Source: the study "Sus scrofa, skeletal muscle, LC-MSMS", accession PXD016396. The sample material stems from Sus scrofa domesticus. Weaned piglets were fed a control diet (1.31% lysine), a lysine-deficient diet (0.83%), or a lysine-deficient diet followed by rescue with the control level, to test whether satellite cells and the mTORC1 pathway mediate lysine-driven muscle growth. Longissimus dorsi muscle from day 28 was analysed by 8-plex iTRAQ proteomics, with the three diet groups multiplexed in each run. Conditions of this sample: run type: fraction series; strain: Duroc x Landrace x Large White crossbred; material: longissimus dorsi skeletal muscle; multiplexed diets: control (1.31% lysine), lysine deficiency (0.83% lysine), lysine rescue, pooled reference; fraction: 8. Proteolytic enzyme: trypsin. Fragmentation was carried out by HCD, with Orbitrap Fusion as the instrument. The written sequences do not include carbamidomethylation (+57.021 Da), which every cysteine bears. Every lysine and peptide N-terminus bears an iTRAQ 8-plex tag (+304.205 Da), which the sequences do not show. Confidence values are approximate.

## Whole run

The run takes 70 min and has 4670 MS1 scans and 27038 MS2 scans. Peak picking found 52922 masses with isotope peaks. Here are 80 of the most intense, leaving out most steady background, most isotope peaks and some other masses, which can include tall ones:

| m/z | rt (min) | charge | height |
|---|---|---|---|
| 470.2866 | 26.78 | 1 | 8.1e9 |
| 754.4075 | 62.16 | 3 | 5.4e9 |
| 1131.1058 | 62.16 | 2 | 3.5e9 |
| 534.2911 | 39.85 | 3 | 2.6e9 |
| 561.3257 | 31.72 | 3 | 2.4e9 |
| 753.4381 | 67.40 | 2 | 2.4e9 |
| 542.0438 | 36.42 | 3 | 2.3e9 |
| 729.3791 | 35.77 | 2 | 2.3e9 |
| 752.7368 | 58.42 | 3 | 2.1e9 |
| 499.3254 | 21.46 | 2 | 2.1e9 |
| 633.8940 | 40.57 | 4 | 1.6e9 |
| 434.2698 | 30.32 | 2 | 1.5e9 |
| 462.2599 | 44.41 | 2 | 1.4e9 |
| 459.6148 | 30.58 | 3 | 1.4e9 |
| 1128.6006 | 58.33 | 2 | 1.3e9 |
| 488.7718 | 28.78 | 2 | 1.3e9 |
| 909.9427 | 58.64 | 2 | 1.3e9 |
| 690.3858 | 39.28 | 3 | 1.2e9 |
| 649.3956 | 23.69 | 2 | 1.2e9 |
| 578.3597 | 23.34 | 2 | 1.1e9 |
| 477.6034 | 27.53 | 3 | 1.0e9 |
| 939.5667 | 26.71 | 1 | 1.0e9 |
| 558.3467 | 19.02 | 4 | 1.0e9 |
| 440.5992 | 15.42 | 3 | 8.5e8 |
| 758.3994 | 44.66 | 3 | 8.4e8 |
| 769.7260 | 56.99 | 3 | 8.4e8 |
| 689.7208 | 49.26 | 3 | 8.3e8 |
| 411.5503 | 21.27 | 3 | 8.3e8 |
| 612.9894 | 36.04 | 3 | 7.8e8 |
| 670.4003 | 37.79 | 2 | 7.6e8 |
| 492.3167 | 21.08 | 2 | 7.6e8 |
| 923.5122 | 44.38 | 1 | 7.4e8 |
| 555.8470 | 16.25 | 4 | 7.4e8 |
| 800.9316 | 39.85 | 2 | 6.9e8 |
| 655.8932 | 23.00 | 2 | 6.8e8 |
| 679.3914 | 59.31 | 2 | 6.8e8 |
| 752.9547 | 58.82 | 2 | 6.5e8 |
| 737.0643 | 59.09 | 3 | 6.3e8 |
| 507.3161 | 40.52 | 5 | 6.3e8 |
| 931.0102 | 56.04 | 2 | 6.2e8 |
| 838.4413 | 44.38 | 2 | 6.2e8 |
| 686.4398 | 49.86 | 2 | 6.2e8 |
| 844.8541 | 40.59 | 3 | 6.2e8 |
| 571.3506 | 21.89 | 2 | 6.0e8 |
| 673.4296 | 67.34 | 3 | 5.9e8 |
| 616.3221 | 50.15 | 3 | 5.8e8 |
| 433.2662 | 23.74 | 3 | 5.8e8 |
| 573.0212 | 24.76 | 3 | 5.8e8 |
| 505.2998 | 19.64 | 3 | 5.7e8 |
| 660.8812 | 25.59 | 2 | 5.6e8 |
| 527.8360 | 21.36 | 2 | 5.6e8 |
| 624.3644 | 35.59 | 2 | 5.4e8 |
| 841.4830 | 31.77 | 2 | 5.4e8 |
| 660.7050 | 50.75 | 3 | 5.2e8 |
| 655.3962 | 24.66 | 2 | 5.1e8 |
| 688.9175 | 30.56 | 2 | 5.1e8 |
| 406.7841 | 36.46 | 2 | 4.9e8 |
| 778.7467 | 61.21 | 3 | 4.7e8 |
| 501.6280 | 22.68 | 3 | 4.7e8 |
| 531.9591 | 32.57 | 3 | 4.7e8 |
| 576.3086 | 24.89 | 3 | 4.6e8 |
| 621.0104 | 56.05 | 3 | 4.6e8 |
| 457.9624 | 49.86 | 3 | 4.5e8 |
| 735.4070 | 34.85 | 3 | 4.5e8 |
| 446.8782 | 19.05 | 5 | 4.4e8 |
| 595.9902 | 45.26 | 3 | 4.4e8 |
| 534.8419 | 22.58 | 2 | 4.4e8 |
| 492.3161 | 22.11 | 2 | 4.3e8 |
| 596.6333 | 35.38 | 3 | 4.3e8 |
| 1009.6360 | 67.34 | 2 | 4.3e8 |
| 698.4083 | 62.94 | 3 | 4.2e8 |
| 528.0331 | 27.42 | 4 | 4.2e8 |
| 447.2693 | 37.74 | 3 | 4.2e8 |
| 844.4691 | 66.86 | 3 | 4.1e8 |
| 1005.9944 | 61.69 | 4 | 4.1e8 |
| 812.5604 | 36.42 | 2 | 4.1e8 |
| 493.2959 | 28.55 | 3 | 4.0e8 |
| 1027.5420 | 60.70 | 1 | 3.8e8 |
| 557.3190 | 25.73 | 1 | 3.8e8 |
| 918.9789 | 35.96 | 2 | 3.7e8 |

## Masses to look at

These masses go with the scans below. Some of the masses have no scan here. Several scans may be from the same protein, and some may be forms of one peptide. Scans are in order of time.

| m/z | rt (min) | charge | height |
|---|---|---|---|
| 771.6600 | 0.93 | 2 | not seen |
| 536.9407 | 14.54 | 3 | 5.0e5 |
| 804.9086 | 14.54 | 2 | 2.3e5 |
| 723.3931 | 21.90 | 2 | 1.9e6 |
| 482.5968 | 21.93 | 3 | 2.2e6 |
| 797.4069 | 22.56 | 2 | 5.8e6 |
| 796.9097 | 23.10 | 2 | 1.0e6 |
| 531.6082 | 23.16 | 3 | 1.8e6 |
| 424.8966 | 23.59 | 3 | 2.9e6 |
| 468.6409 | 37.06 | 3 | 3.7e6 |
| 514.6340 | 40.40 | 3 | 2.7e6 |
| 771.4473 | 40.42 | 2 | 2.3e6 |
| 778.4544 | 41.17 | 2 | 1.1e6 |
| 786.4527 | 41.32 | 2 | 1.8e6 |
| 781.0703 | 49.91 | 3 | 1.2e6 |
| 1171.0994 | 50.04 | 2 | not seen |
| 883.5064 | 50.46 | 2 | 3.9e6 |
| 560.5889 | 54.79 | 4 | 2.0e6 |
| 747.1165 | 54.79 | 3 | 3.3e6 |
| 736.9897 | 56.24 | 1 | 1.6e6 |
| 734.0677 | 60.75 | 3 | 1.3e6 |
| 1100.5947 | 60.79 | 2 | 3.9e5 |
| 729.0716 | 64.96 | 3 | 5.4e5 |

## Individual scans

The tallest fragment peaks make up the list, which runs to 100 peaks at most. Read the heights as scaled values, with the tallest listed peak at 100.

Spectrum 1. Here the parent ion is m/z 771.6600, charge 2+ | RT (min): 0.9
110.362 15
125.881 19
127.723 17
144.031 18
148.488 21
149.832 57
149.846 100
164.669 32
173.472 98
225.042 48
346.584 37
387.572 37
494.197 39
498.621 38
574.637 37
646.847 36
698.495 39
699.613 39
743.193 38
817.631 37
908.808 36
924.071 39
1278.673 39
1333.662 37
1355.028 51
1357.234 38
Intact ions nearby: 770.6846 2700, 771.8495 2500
Assignments: nothing assigned
Possible sequences: unidentified

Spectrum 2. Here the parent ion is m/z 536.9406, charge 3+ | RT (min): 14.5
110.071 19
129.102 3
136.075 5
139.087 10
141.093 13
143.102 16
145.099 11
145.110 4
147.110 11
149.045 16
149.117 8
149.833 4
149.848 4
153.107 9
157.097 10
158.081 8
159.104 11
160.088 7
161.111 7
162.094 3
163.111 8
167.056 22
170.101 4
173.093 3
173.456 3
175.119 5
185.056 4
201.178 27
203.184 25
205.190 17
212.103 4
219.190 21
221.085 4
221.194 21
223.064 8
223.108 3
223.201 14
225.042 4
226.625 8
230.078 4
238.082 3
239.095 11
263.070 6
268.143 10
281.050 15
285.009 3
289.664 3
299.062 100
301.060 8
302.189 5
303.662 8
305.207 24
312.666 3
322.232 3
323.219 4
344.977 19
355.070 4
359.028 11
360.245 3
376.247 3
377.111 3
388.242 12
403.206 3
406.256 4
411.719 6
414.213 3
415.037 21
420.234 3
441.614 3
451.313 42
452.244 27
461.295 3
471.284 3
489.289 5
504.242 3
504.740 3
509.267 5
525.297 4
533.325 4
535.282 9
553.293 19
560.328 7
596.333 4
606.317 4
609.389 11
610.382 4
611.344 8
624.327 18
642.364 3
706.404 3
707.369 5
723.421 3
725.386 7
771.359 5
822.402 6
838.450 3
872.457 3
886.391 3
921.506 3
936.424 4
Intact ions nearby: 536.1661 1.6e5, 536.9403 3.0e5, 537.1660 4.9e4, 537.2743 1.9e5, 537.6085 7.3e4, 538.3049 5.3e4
Assignments:
451.313,y1
452.244,b1
525.297,a2
535.282,b2-18
553.293,b2
560.328,b3-64
596.333,a3
606.317,b3-18
609.389,y3
624.327,b3
706.404,y4-17
707.369,b4-64
723.421,y4
771.359,b4
838.450,y5
886.391,b5
Possible sequences:
1. M(ox)TAM(ox)DNASK: secure, 99%

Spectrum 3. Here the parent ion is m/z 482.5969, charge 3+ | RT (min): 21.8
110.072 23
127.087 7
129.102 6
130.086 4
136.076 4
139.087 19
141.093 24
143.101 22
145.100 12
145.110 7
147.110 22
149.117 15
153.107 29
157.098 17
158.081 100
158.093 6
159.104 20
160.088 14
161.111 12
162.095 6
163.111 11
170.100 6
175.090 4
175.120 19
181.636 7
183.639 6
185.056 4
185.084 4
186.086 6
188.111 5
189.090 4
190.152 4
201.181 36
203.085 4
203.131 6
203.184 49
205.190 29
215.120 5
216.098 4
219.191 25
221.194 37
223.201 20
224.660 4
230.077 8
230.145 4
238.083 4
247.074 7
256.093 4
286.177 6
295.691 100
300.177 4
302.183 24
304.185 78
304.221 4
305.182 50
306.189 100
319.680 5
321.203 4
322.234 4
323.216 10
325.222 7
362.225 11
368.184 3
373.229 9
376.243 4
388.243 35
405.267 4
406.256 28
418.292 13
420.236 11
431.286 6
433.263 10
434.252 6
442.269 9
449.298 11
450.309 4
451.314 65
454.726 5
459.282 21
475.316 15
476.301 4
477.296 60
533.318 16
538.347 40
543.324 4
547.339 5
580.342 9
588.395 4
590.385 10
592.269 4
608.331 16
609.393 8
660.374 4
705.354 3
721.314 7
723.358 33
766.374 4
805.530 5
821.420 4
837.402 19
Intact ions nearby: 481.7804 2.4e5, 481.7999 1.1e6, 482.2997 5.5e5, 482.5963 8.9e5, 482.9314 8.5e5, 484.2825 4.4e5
Relative to scan 2, the neutral mass is about 163.03 Da lighter. The peaks in common include that scan's y1 and y3. Moved by the same mass: that scan's b4 to 608.331 (b3 here), b5 to 723.358 (b4 here).
Assignments:
362.225,y4^2
406.256,b1
449.298,a2
451.314,y1
459.282,b2-18
477.296,b2
538.347,y2
580.342,a3
608.331,b3
609.393,y3
705.354,b4-18
723.358,b4
821.420,y5-17
837.402,b5
Possible sequences:
1. TAMDNASK: secure, 99%

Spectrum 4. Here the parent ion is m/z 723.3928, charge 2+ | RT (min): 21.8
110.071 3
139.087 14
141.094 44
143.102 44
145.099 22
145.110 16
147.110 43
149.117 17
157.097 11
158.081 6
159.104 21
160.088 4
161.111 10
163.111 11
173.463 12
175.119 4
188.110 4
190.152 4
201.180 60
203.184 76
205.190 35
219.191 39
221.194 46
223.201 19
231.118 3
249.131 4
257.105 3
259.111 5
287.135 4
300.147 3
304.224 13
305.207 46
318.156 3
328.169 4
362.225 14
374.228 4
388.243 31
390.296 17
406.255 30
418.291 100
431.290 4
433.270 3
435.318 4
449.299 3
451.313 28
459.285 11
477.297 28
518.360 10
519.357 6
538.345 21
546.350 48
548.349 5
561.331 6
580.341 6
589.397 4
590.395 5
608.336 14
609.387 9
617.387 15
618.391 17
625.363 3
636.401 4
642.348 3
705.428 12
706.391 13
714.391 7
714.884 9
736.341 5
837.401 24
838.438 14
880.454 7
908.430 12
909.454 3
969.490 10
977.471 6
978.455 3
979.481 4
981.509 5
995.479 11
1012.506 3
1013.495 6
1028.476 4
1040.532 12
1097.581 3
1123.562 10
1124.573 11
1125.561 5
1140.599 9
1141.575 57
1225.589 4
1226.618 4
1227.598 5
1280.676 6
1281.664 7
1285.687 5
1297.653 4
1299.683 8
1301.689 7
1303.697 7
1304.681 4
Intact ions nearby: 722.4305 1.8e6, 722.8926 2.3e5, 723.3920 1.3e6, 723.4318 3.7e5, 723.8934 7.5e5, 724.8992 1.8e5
Same neutral mass as scan 3, at another charge and at about the same time. Shared peaks include scan 3's b1, b2, b3, b5, y1, y2, y3 and y4^2.
Assignments:
362.225,y4^2
406.255,b1
449.299,a2
451.313,y1
459.285,b2-18
477.297,b2
538.345,y2
580.341,a3
608.336,b3
609.387,y3
705.428,y4-18
706.391,y4-17
714.391,precursor-18^2
714.884,precursor-17^2
837.401,b5
838.438,y5
908.430,b6
969.490,y6
977.471,b7-18
978.455,b7-17
995.479,b7
1040.532,y7
Possible sequences:
1. TAMDNASK: secure, 99%

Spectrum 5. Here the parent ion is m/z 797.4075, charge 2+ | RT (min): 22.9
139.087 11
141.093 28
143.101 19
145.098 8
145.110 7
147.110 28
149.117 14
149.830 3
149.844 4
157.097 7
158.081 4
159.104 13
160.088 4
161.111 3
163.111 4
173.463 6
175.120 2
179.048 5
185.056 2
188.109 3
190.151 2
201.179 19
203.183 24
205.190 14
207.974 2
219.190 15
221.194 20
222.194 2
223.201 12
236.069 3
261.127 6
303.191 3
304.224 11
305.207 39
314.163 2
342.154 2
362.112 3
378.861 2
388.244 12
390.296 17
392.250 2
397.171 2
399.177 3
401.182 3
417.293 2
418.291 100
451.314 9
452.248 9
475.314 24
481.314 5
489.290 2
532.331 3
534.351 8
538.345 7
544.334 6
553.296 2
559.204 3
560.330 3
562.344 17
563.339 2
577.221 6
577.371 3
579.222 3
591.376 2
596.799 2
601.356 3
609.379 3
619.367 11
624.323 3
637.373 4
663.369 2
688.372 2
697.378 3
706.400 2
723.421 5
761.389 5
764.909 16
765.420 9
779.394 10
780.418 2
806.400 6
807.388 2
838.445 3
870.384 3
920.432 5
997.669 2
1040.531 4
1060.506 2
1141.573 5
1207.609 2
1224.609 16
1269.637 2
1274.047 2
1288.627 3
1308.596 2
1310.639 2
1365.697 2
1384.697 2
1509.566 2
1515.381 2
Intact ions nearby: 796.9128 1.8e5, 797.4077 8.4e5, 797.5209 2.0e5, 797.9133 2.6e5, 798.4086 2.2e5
Assignments:
305.207,tag ion
451.314,y1
452.248,b1
489.290,b2-64
538.345,y2
553.296,b2
560.330,b3-64
591.376,y3-18
609.379,y3
624.323,b3
706.400,y4-17
723.421,y4
764.909,precursor-64^2
806.400,b5-64
838.445,y5
870.384,b5
920.432,b6-64
1040.531,y7
1141.573,y8
Possible sequences:
1. M(ox)TAMDNASK selected as M+1: probable, 90%

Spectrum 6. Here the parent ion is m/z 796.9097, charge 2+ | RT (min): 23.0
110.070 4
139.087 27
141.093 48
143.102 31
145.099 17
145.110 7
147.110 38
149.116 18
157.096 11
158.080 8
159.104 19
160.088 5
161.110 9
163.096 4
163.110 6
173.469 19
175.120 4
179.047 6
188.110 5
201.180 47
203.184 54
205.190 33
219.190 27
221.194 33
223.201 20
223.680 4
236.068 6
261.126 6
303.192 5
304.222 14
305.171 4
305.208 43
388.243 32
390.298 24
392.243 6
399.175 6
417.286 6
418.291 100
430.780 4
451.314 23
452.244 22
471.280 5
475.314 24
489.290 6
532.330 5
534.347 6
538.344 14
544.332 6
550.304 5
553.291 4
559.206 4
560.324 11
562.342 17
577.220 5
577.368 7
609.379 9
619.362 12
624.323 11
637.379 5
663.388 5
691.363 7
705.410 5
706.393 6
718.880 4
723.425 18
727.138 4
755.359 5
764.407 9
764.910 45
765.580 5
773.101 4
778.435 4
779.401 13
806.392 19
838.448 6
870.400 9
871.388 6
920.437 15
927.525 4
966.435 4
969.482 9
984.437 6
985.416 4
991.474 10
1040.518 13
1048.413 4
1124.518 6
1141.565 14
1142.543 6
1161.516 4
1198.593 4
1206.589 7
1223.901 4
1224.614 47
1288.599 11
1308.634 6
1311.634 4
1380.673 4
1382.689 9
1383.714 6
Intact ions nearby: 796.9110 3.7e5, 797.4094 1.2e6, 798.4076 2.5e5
Relative to scan 2, the neutral mass is about 16.00 Da lighter. Recurring here: scan 2's b1, b2, b3, y1, y3, y4 and y5. Shifted by that mass: that scan's b4 to 755.359, b5 to 870.400.
Assignments:
305.208,tag ion
451.314,y1
452.244,b1
489.290,b2-64
538.344,y2
553.291,b2
560.324,b3-64
609.379,y3
624.323,b3
691.363,b4-64
705.410,y4-18
706.393,y4-17
723.425,y4
755.359,b4
764.910,precursor-64^2
806.392,b5-64
838.448,y5
870.400,b5
920.437,b6-64
966.435,b6-18
969.482,y6
984.437,b6
991.474,b7-64
1040.518,y7
1141.565,y8
Possible sequences:
1. M(ox)TAMDNASK: probable, 90%

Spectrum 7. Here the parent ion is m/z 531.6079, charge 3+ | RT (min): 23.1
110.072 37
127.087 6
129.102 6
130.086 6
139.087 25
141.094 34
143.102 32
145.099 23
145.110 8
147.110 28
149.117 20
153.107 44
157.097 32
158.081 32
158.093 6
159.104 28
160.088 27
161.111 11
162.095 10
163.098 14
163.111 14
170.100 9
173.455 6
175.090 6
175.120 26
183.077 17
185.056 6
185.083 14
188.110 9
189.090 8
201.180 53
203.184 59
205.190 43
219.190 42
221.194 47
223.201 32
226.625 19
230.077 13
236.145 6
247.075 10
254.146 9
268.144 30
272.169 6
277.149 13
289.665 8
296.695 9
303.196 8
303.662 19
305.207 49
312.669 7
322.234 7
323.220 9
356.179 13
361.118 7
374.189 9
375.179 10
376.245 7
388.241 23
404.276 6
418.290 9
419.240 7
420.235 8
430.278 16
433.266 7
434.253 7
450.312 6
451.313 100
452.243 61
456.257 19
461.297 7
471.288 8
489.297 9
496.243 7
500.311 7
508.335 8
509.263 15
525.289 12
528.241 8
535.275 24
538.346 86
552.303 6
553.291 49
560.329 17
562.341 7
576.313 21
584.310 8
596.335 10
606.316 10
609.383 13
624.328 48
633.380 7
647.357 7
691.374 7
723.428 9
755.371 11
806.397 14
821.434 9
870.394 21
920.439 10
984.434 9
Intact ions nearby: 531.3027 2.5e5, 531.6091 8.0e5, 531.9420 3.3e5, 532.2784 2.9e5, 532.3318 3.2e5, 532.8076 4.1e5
The same neutral mass as scan 6, in a different charge state and at about the same time. The peaks in common include that scan's b3, b4, b5, b6, y1, y2, y3 and y4.
Assignments:
305.207,tag ion
451.313,y1
452.243,b1
489.297,b2-64
538.346,y2
553.291,b2
560.329,b3-64
596.335,a3
606.316,b3-18
609.383,y3
624.328,b3
691.374,b4-64
723.428,y4
755.371,b4
806.397,b5-64
870.394,b5
920.439,b6-64
984.434,b6
Possible sequences:
1. M(ox)TAMDNASK: secure, 99%

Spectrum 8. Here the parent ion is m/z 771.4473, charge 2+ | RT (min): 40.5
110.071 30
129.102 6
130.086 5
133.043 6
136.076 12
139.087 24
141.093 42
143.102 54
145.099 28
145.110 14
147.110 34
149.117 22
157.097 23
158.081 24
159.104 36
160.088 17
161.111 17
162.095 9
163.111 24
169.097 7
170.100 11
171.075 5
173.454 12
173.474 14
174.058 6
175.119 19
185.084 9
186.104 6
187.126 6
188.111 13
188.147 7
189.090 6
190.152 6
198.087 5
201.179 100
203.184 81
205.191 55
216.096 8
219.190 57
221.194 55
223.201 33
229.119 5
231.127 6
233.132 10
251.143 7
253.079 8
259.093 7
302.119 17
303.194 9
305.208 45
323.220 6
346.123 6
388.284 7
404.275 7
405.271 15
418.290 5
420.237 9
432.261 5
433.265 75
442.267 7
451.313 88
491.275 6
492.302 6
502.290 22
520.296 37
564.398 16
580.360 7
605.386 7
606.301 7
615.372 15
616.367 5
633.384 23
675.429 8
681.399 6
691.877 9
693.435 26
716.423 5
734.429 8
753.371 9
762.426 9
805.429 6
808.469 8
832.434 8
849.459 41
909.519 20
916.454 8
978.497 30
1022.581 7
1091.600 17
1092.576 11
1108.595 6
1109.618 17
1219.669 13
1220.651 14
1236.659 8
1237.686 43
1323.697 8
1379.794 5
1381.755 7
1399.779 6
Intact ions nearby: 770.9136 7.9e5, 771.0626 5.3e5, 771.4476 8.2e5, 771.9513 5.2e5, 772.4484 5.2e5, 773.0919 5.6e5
Assignments:
305.208,tag ion
346.123,int TDE
405.271,a1
433.265,b1
451.313,y1
492.302,a2
502.290,b2-18
520.296,b2
564.398,y2
605.386,a3
615.372,b3-18
616.367,b3-17
633.384,b3
675.429,y3-18
693.435,y3
716.423,b4-18
734.429,b4
808.469,y4
832.434,b5-17
849.459,b5
909.519,y5
978.497,b6
1022.581,y6
1091.600,b7
1109.618,y7
Possible sequences:
1. QSITDELK: secure, 99%

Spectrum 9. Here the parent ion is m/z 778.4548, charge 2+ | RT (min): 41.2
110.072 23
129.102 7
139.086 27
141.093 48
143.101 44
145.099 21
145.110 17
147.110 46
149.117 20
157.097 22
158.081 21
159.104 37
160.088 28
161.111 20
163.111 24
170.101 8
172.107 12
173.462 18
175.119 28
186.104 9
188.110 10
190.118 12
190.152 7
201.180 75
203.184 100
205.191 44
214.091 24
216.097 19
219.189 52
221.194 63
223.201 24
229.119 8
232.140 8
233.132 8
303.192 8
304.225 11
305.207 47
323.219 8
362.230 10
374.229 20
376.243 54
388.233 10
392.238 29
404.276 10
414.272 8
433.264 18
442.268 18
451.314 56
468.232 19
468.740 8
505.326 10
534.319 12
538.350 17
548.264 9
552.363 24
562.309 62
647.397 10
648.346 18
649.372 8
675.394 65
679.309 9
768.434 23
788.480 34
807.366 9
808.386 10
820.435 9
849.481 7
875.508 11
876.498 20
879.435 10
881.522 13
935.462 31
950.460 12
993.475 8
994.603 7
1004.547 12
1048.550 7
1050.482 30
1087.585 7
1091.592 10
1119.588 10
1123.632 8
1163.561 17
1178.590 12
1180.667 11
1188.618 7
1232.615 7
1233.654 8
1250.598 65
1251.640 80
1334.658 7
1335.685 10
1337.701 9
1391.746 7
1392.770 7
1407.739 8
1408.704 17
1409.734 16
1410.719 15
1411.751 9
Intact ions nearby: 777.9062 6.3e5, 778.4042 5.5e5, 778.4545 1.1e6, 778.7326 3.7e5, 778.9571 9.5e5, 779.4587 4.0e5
Assignments:
376.243,b1
433.264,b2
451.314,y1
534.319,a3
552.363,y2
562.309,b3
647.397,a4
675.394,b4
768.434,y4
788.480,b5
875.508,b6
881.522,y5
994.603,y6
1004.547,b7
1087.585,b8-18
1123.632,y7
1180.667,y8
Possible sequences:
1. AGELISETK: secure, 99%

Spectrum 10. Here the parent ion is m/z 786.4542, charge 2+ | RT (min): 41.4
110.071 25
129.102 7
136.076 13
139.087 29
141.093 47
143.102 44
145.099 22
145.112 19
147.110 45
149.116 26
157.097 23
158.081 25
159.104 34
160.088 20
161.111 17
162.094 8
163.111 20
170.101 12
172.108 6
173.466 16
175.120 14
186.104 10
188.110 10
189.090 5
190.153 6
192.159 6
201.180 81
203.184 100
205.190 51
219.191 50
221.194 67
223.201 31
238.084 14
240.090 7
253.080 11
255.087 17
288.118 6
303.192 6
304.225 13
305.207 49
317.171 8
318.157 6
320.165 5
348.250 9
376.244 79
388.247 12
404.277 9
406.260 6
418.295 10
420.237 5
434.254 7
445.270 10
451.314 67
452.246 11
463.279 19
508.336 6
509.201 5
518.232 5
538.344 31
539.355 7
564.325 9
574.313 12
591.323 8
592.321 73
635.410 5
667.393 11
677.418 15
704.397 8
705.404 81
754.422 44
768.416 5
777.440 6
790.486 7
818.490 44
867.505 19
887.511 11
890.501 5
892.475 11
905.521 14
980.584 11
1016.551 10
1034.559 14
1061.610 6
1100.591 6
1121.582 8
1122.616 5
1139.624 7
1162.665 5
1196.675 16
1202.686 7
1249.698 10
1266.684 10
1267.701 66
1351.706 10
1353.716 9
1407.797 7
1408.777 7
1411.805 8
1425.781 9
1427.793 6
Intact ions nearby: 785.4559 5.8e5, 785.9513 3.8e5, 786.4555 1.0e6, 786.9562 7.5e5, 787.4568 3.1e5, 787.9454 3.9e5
Assignments:
348.250,a1
376.244,b1
434.254,y5^2
445.270,b2-18
451.314,y1
463.279,b2
538.344,y2
564.325,a3
574.313,b3-18
592.321,b3
667.393,y3
705.404,b4
754.422,y4
777.440,precursor-18^2
818.490,b5
867.505,y5
887.511,b6-18
905.521,b6
980.584,y6
1016.551,b7-18
1034.559,b7
1121.582,b8
1196.675,y8
Possible sequences:
1. ASELISESK: secure, 99%

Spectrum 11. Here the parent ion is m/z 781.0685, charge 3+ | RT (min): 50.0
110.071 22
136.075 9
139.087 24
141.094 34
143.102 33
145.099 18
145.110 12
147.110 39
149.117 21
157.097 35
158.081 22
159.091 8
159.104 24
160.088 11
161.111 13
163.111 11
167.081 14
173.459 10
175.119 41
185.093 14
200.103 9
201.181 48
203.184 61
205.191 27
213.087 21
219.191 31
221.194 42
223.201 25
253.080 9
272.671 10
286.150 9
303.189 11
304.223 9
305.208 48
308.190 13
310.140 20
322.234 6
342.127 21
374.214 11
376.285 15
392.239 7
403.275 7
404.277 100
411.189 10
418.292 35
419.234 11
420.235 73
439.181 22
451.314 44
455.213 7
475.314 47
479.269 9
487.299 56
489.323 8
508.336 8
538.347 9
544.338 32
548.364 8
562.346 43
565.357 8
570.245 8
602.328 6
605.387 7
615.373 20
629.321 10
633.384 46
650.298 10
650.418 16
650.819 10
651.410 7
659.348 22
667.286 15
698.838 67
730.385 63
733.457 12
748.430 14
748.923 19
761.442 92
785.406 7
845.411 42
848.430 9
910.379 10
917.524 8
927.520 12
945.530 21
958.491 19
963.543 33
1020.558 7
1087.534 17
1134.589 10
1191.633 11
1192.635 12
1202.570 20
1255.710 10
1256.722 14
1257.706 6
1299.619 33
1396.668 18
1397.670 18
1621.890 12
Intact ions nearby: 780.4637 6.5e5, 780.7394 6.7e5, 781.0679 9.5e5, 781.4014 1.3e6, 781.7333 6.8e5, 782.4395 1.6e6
Assignments:
175.119,y1
286.150,y2-17
310.140,int PPD
342.127,int PDE
374.214,y3
376.285,a1
404.277,b1
439.181,int PPDE
455.213,int PDEL
475.314,b2
487.299,y4
544.338,b3-18
562.346,b3
602.328,y5
615.373,b4-18
633.384,b4
659.348,y6
698.838,y13^2
730.385,y7
761.442,b5
845.411,y8
927.520,b7-18
945.530,b7
958.491,y9
1087.534,y10
1202.570,y11
1299.619,y12
1396.668,y13
1397.670,y13 M+1
Possible sequences:
1. VASAQPSPPDELDAGDLAQR: secure, 99%

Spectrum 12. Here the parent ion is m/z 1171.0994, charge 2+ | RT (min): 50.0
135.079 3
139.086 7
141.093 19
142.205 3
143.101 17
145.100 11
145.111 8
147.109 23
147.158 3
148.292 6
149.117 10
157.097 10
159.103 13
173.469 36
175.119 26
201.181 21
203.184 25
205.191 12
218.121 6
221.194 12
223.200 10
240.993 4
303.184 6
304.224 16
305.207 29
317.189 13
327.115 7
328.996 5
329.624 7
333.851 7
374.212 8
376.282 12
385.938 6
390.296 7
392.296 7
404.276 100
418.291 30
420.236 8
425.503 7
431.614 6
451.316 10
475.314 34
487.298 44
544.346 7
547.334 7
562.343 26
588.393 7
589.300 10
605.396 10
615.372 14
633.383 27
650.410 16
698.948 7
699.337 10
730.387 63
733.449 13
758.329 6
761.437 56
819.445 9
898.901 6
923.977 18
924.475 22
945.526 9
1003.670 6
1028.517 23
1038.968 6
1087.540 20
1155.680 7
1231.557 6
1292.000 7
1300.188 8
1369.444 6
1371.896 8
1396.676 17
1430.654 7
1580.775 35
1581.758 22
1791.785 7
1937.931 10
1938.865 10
The same neutral mass as scan 11, at another charge and at about the same time. The peaks in common include scan 11's b5, b7, y1, y3, y4, y7, y10 and y13.
Assignments:
175.119,y1
374.212,y3
376.282,a1
404.276,b1
475.314,b2
487.298,y4
544.346,b3-18
562.343,b3
615.372,b4-18
633.383,b4
730.387,y7
733.449,a5
761.437,b5
945.526,b7
1087.540,y10
1396.676,y13
1580.775,y15
1937.931,y19
Possible sequences:
1. VASAQPSPPDELDAGDLAQR: secure, 99%

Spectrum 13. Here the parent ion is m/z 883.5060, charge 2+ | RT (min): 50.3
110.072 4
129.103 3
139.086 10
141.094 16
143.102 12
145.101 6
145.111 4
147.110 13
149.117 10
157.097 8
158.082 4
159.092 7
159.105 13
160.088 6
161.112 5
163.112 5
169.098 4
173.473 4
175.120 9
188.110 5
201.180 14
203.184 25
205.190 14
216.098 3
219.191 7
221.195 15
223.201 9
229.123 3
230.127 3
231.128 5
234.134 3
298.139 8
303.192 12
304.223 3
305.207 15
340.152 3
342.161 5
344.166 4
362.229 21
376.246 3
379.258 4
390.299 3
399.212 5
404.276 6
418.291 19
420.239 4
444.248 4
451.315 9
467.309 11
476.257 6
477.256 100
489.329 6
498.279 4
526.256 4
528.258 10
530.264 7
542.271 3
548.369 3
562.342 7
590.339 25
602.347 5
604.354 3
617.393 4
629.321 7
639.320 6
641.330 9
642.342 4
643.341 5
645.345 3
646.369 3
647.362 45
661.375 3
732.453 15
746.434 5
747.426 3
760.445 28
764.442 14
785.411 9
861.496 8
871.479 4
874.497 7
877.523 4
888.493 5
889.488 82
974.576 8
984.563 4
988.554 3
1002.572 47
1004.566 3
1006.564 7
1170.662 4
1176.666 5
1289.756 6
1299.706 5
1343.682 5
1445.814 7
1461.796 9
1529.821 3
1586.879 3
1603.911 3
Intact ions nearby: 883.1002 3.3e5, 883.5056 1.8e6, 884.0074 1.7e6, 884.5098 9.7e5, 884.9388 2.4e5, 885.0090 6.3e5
Assignments:
420.239,b1
451.315,y1
548.369,y2
617.393,y3-18
732.453,a4
746.434,y4-18
760.445,b4
764.442,y4
861.496,a5
871.479,b5-18
874.497,precursor-18^2
877.523,y5
889.488,b5
974.576,a6
984.563,b6-18
988.554,y6-18
1002.572,b6
1006.564,y6
Possible sequences:
1. DLLNELESPK: favoured, 65%
2. DLNLELESPK: outside chance, 15%

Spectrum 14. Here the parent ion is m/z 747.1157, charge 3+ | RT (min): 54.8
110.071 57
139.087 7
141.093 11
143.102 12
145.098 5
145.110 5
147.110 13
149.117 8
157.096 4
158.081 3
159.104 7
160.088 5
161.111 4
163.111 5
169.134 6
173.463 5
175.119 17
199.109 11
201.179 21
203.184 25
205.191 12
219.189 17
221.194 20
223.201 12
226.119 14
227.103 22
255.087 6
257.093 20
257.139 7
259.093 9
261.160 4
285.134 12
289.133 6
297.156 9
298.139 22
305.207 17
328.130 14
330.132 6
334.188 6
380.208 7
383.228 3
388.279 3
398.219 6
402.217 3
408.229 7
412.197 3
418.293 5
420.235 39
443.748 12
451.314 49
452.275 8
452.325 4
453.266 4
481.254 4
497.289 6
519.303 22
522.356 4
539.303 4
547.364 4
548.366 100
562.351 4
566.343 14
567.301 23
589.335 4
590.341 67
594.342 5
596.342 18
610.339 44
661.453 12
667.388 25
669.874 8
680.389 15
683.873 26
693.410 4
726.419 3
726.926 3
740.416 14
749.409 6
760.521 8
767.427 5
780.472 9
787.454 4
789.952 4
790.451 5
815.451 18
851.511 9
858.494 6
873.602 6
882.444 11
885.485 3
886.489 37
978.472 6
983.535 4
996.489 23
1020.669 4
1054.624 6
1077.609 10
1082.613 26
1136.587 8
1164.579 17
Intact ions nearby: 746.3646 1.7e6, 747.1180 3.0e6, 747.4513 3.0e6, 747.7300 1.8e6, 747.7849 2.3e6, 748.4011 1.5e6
Assignments:
110.071,immonium H
226.119,int PQ
257.139,int HF-28
261.160,int FL
285.134,int HF
297.156,int APQ
334.188,int PVH
398.219,int HFL
420.235,b1
451.314,y1
481.254,int PVHF
519.303,b2
548.366,y2
562.351,a3
590.341,b3
610.339,b9^2
661.453,y3
683.873,b10^2
740.416,b11^2
760.521,y4
787.454,a5
789.952,b12^2
790.451,b12^2 M+1
815.451,b5
858.494,a6
873.602,y5
886.489,b6
983.535,b7
1020.669,y6
1082.613,b8
Possible sequences:
1. DVAPQAPVHFLVIPK: secure, 99%

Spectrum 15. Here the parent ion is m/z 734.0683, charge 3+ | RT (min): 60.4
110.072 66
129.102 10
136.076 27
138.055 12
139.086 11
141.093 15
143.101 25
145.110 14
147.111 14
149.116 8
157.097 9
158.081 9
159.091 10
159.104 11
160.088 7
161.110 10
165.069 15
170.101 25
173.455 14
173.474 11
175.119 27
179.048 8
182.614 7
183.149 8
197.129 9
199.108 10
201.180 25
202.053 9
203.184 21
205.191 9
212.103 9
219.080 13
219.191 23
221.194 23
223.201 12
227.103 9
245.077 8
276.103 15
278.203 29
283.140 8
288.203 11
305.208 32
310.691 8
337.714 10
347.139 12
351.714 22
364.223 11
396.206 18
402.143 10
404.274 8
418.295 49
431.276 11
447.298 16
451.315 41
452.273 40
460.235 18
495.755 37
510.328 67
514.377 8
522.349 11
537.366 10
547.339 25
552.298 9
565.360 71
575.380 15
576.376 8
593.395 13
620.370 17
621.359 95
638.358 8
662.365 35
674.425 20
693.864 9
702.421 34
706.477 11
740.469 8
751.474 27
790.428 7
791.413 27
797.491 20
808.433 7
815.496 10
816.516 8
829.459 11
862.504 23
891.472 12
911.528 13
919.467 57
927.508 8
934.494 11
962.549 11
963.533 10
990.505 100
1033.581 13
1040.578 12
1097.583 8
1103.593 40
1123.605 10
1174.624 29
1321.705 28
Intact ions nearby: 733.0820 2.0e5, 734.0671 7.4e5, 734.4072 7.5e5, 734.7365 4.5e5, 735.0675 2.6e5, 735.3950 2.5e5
Assignments:
110.072,immonium H
175.119,y1
288.203,y2
351.714,b3^2
452.273,b1
514.377,y4
537.366,a2
565.360,b2
674.425,a3
693.864,b9-17^2
702.421,b3
740.469,y6
797.491,y7
815.496,b4
891.472,b13-18^2
911.528,y8
1040.578,y9
1123.605,y10-64
1321.705,y12-64
Possible sequences:
1. FLHIPTM(ox)ENGPELILR: secure, 99%

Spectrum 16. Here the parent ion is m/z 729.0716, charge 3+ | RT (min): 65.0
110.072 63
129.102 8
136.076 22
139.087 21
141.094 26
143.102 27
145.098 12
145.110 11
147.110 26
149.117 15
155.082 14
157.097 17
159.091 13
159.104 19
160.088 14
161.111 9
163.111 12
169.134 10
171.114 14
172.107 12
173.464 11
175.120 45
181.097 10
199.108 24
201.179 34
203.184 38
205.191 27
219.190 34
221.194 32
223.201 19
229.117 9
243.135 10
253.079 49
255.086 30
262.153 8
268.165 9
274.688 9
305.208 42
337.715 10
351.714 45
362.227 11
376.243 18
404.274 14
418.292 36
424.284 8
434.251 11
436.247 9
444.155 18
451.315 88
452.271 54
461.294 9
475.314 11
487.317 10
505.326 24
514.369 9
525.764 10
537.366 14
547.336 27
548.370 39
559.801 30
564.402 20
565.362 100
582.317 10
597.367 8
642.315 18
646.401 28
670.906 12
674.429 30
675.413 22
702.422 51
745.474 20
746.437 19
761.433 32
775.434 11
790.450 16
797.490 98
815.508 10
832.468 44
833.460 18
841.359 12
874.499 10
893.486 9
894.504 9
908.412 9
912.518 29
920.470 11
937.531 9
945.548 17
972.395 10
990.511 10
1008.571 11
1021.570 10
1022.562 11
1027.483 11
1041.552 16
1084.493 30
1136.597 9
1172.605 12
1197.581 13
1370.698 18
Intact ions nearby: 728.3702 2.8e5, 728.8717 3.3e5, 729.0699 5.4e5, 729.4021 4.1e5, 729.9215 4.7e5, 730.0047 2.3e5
Against scan 15, this peptide measures about 14.99 Da lighter. Shared peaks include scan 15's b2, b3, b3^2, b4, y1, y4 and y7.
Assignments:
110.072,immonium H
175.120,y1
351.714,b3^2
362.227,y6-17^2
424.284,a1
514.369,y4
537.366,a2
565.362,b2
674.429,a3
702.422,b3
797.490,y7
815.508,b4
894.504,y8-18
912.518,y8
1041.552,y9
1172.605,y10
1370.698,y12
Possible sequences:
1. FLHIPTMEN(deam)GPELILR: secure, 98%

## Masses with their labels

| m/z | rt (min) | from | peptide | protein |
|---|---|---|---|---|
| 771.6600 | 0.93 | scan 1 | unknown | - |
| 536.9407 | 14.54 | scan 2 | M(ox)TAM(ox)DNASK | ATP5C1 |
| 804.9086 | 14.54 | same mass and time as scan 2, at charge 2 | M(ox)TAM(ox)DNASK | ATP5C1 |
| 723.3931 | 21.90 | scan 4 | TAMDNASK | ATP5C1 |
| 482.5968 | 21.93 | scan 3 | TAMDNASK | ATP5C1 |
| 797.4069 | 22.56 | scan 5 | M(ox)TAMDNASK selected as M+1 | ATP5C1 |
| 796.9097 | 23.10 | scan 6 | M(ox)TAMDNASK | ATP5C1 |
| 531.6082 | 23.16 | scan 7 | M(ox)TAMDNASK | ATP5C1 |
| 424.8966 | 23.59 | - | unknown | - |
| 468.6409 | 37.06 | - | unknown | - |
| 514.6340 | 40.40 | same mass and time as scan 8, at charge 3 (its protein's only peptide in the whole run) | QSITDELK | SLMAP (rests on one peptide) |
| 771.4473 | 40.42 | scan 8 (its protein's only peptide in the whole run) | QSITDELK | SLMAP (rests on one peptide) |
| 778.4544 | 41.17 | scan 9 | AGELISETK | NRAP |
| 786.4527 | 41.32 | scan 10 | ASELISESK | NRAP |
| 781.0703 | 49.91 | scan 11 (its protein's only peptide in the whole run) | VASAQPSPPDELDAGDLAQR | EH domain-binding protein 1-like protein 1 (A0A8D1QTQ3) (rests on one peptide) |
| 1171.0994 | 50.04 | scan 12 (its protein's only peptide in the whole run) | VASAQPSPPDELDAGDLAQR | EH domain-binding protein 1-like protein 1 (A0A8D1QTQ3) (rests on one peptide) |
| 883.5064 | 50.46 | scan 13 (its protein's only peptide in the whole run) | DLLNELESPK (uncertain) | WDR11, if the peptide is right (rests on one peptide) |
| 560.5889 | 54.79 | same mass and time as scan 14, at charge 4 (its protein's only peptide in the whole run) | DVAPQAPVHFLVIPK | HINT2 (rests on one peptide) |
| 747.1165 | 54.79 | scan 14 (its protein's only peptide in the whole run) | DVAPQAPVHFLVIPK | HINT2 (rests on one peptide) |
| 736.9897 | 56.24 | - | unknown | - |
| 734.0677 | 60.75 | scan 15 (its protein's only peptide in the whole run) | FLHIPTM(ox)ENGPELILR | BCAT2 (rests on one peptide) |
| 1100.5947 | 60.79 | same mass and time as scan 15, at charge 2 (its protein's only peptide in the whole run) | FLHIPTM(ox)ENGPELILR | BCAT2 (rests on one peptide) |
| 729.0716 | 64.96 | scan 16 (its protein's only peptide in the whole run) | FLHIPTMEN(deam)GPELILR | BCAT2 (rests on one peptide) |

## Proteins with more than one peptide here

- Scans 2, 3, 4, 5, 6 and 7: 2 peptides of ATP synthase subunit gamma (ATP5C1, A0A0B8RW24). These scans cover residues 254-262 of its 298 residues.
- Scans 9 and 10: 2 peptides of Nebulin-related-anchoring protein (NRAP, A0A8D1FTZ5). These scans cover residues 1194-1202 and 1437-1445 of its 1739 residues.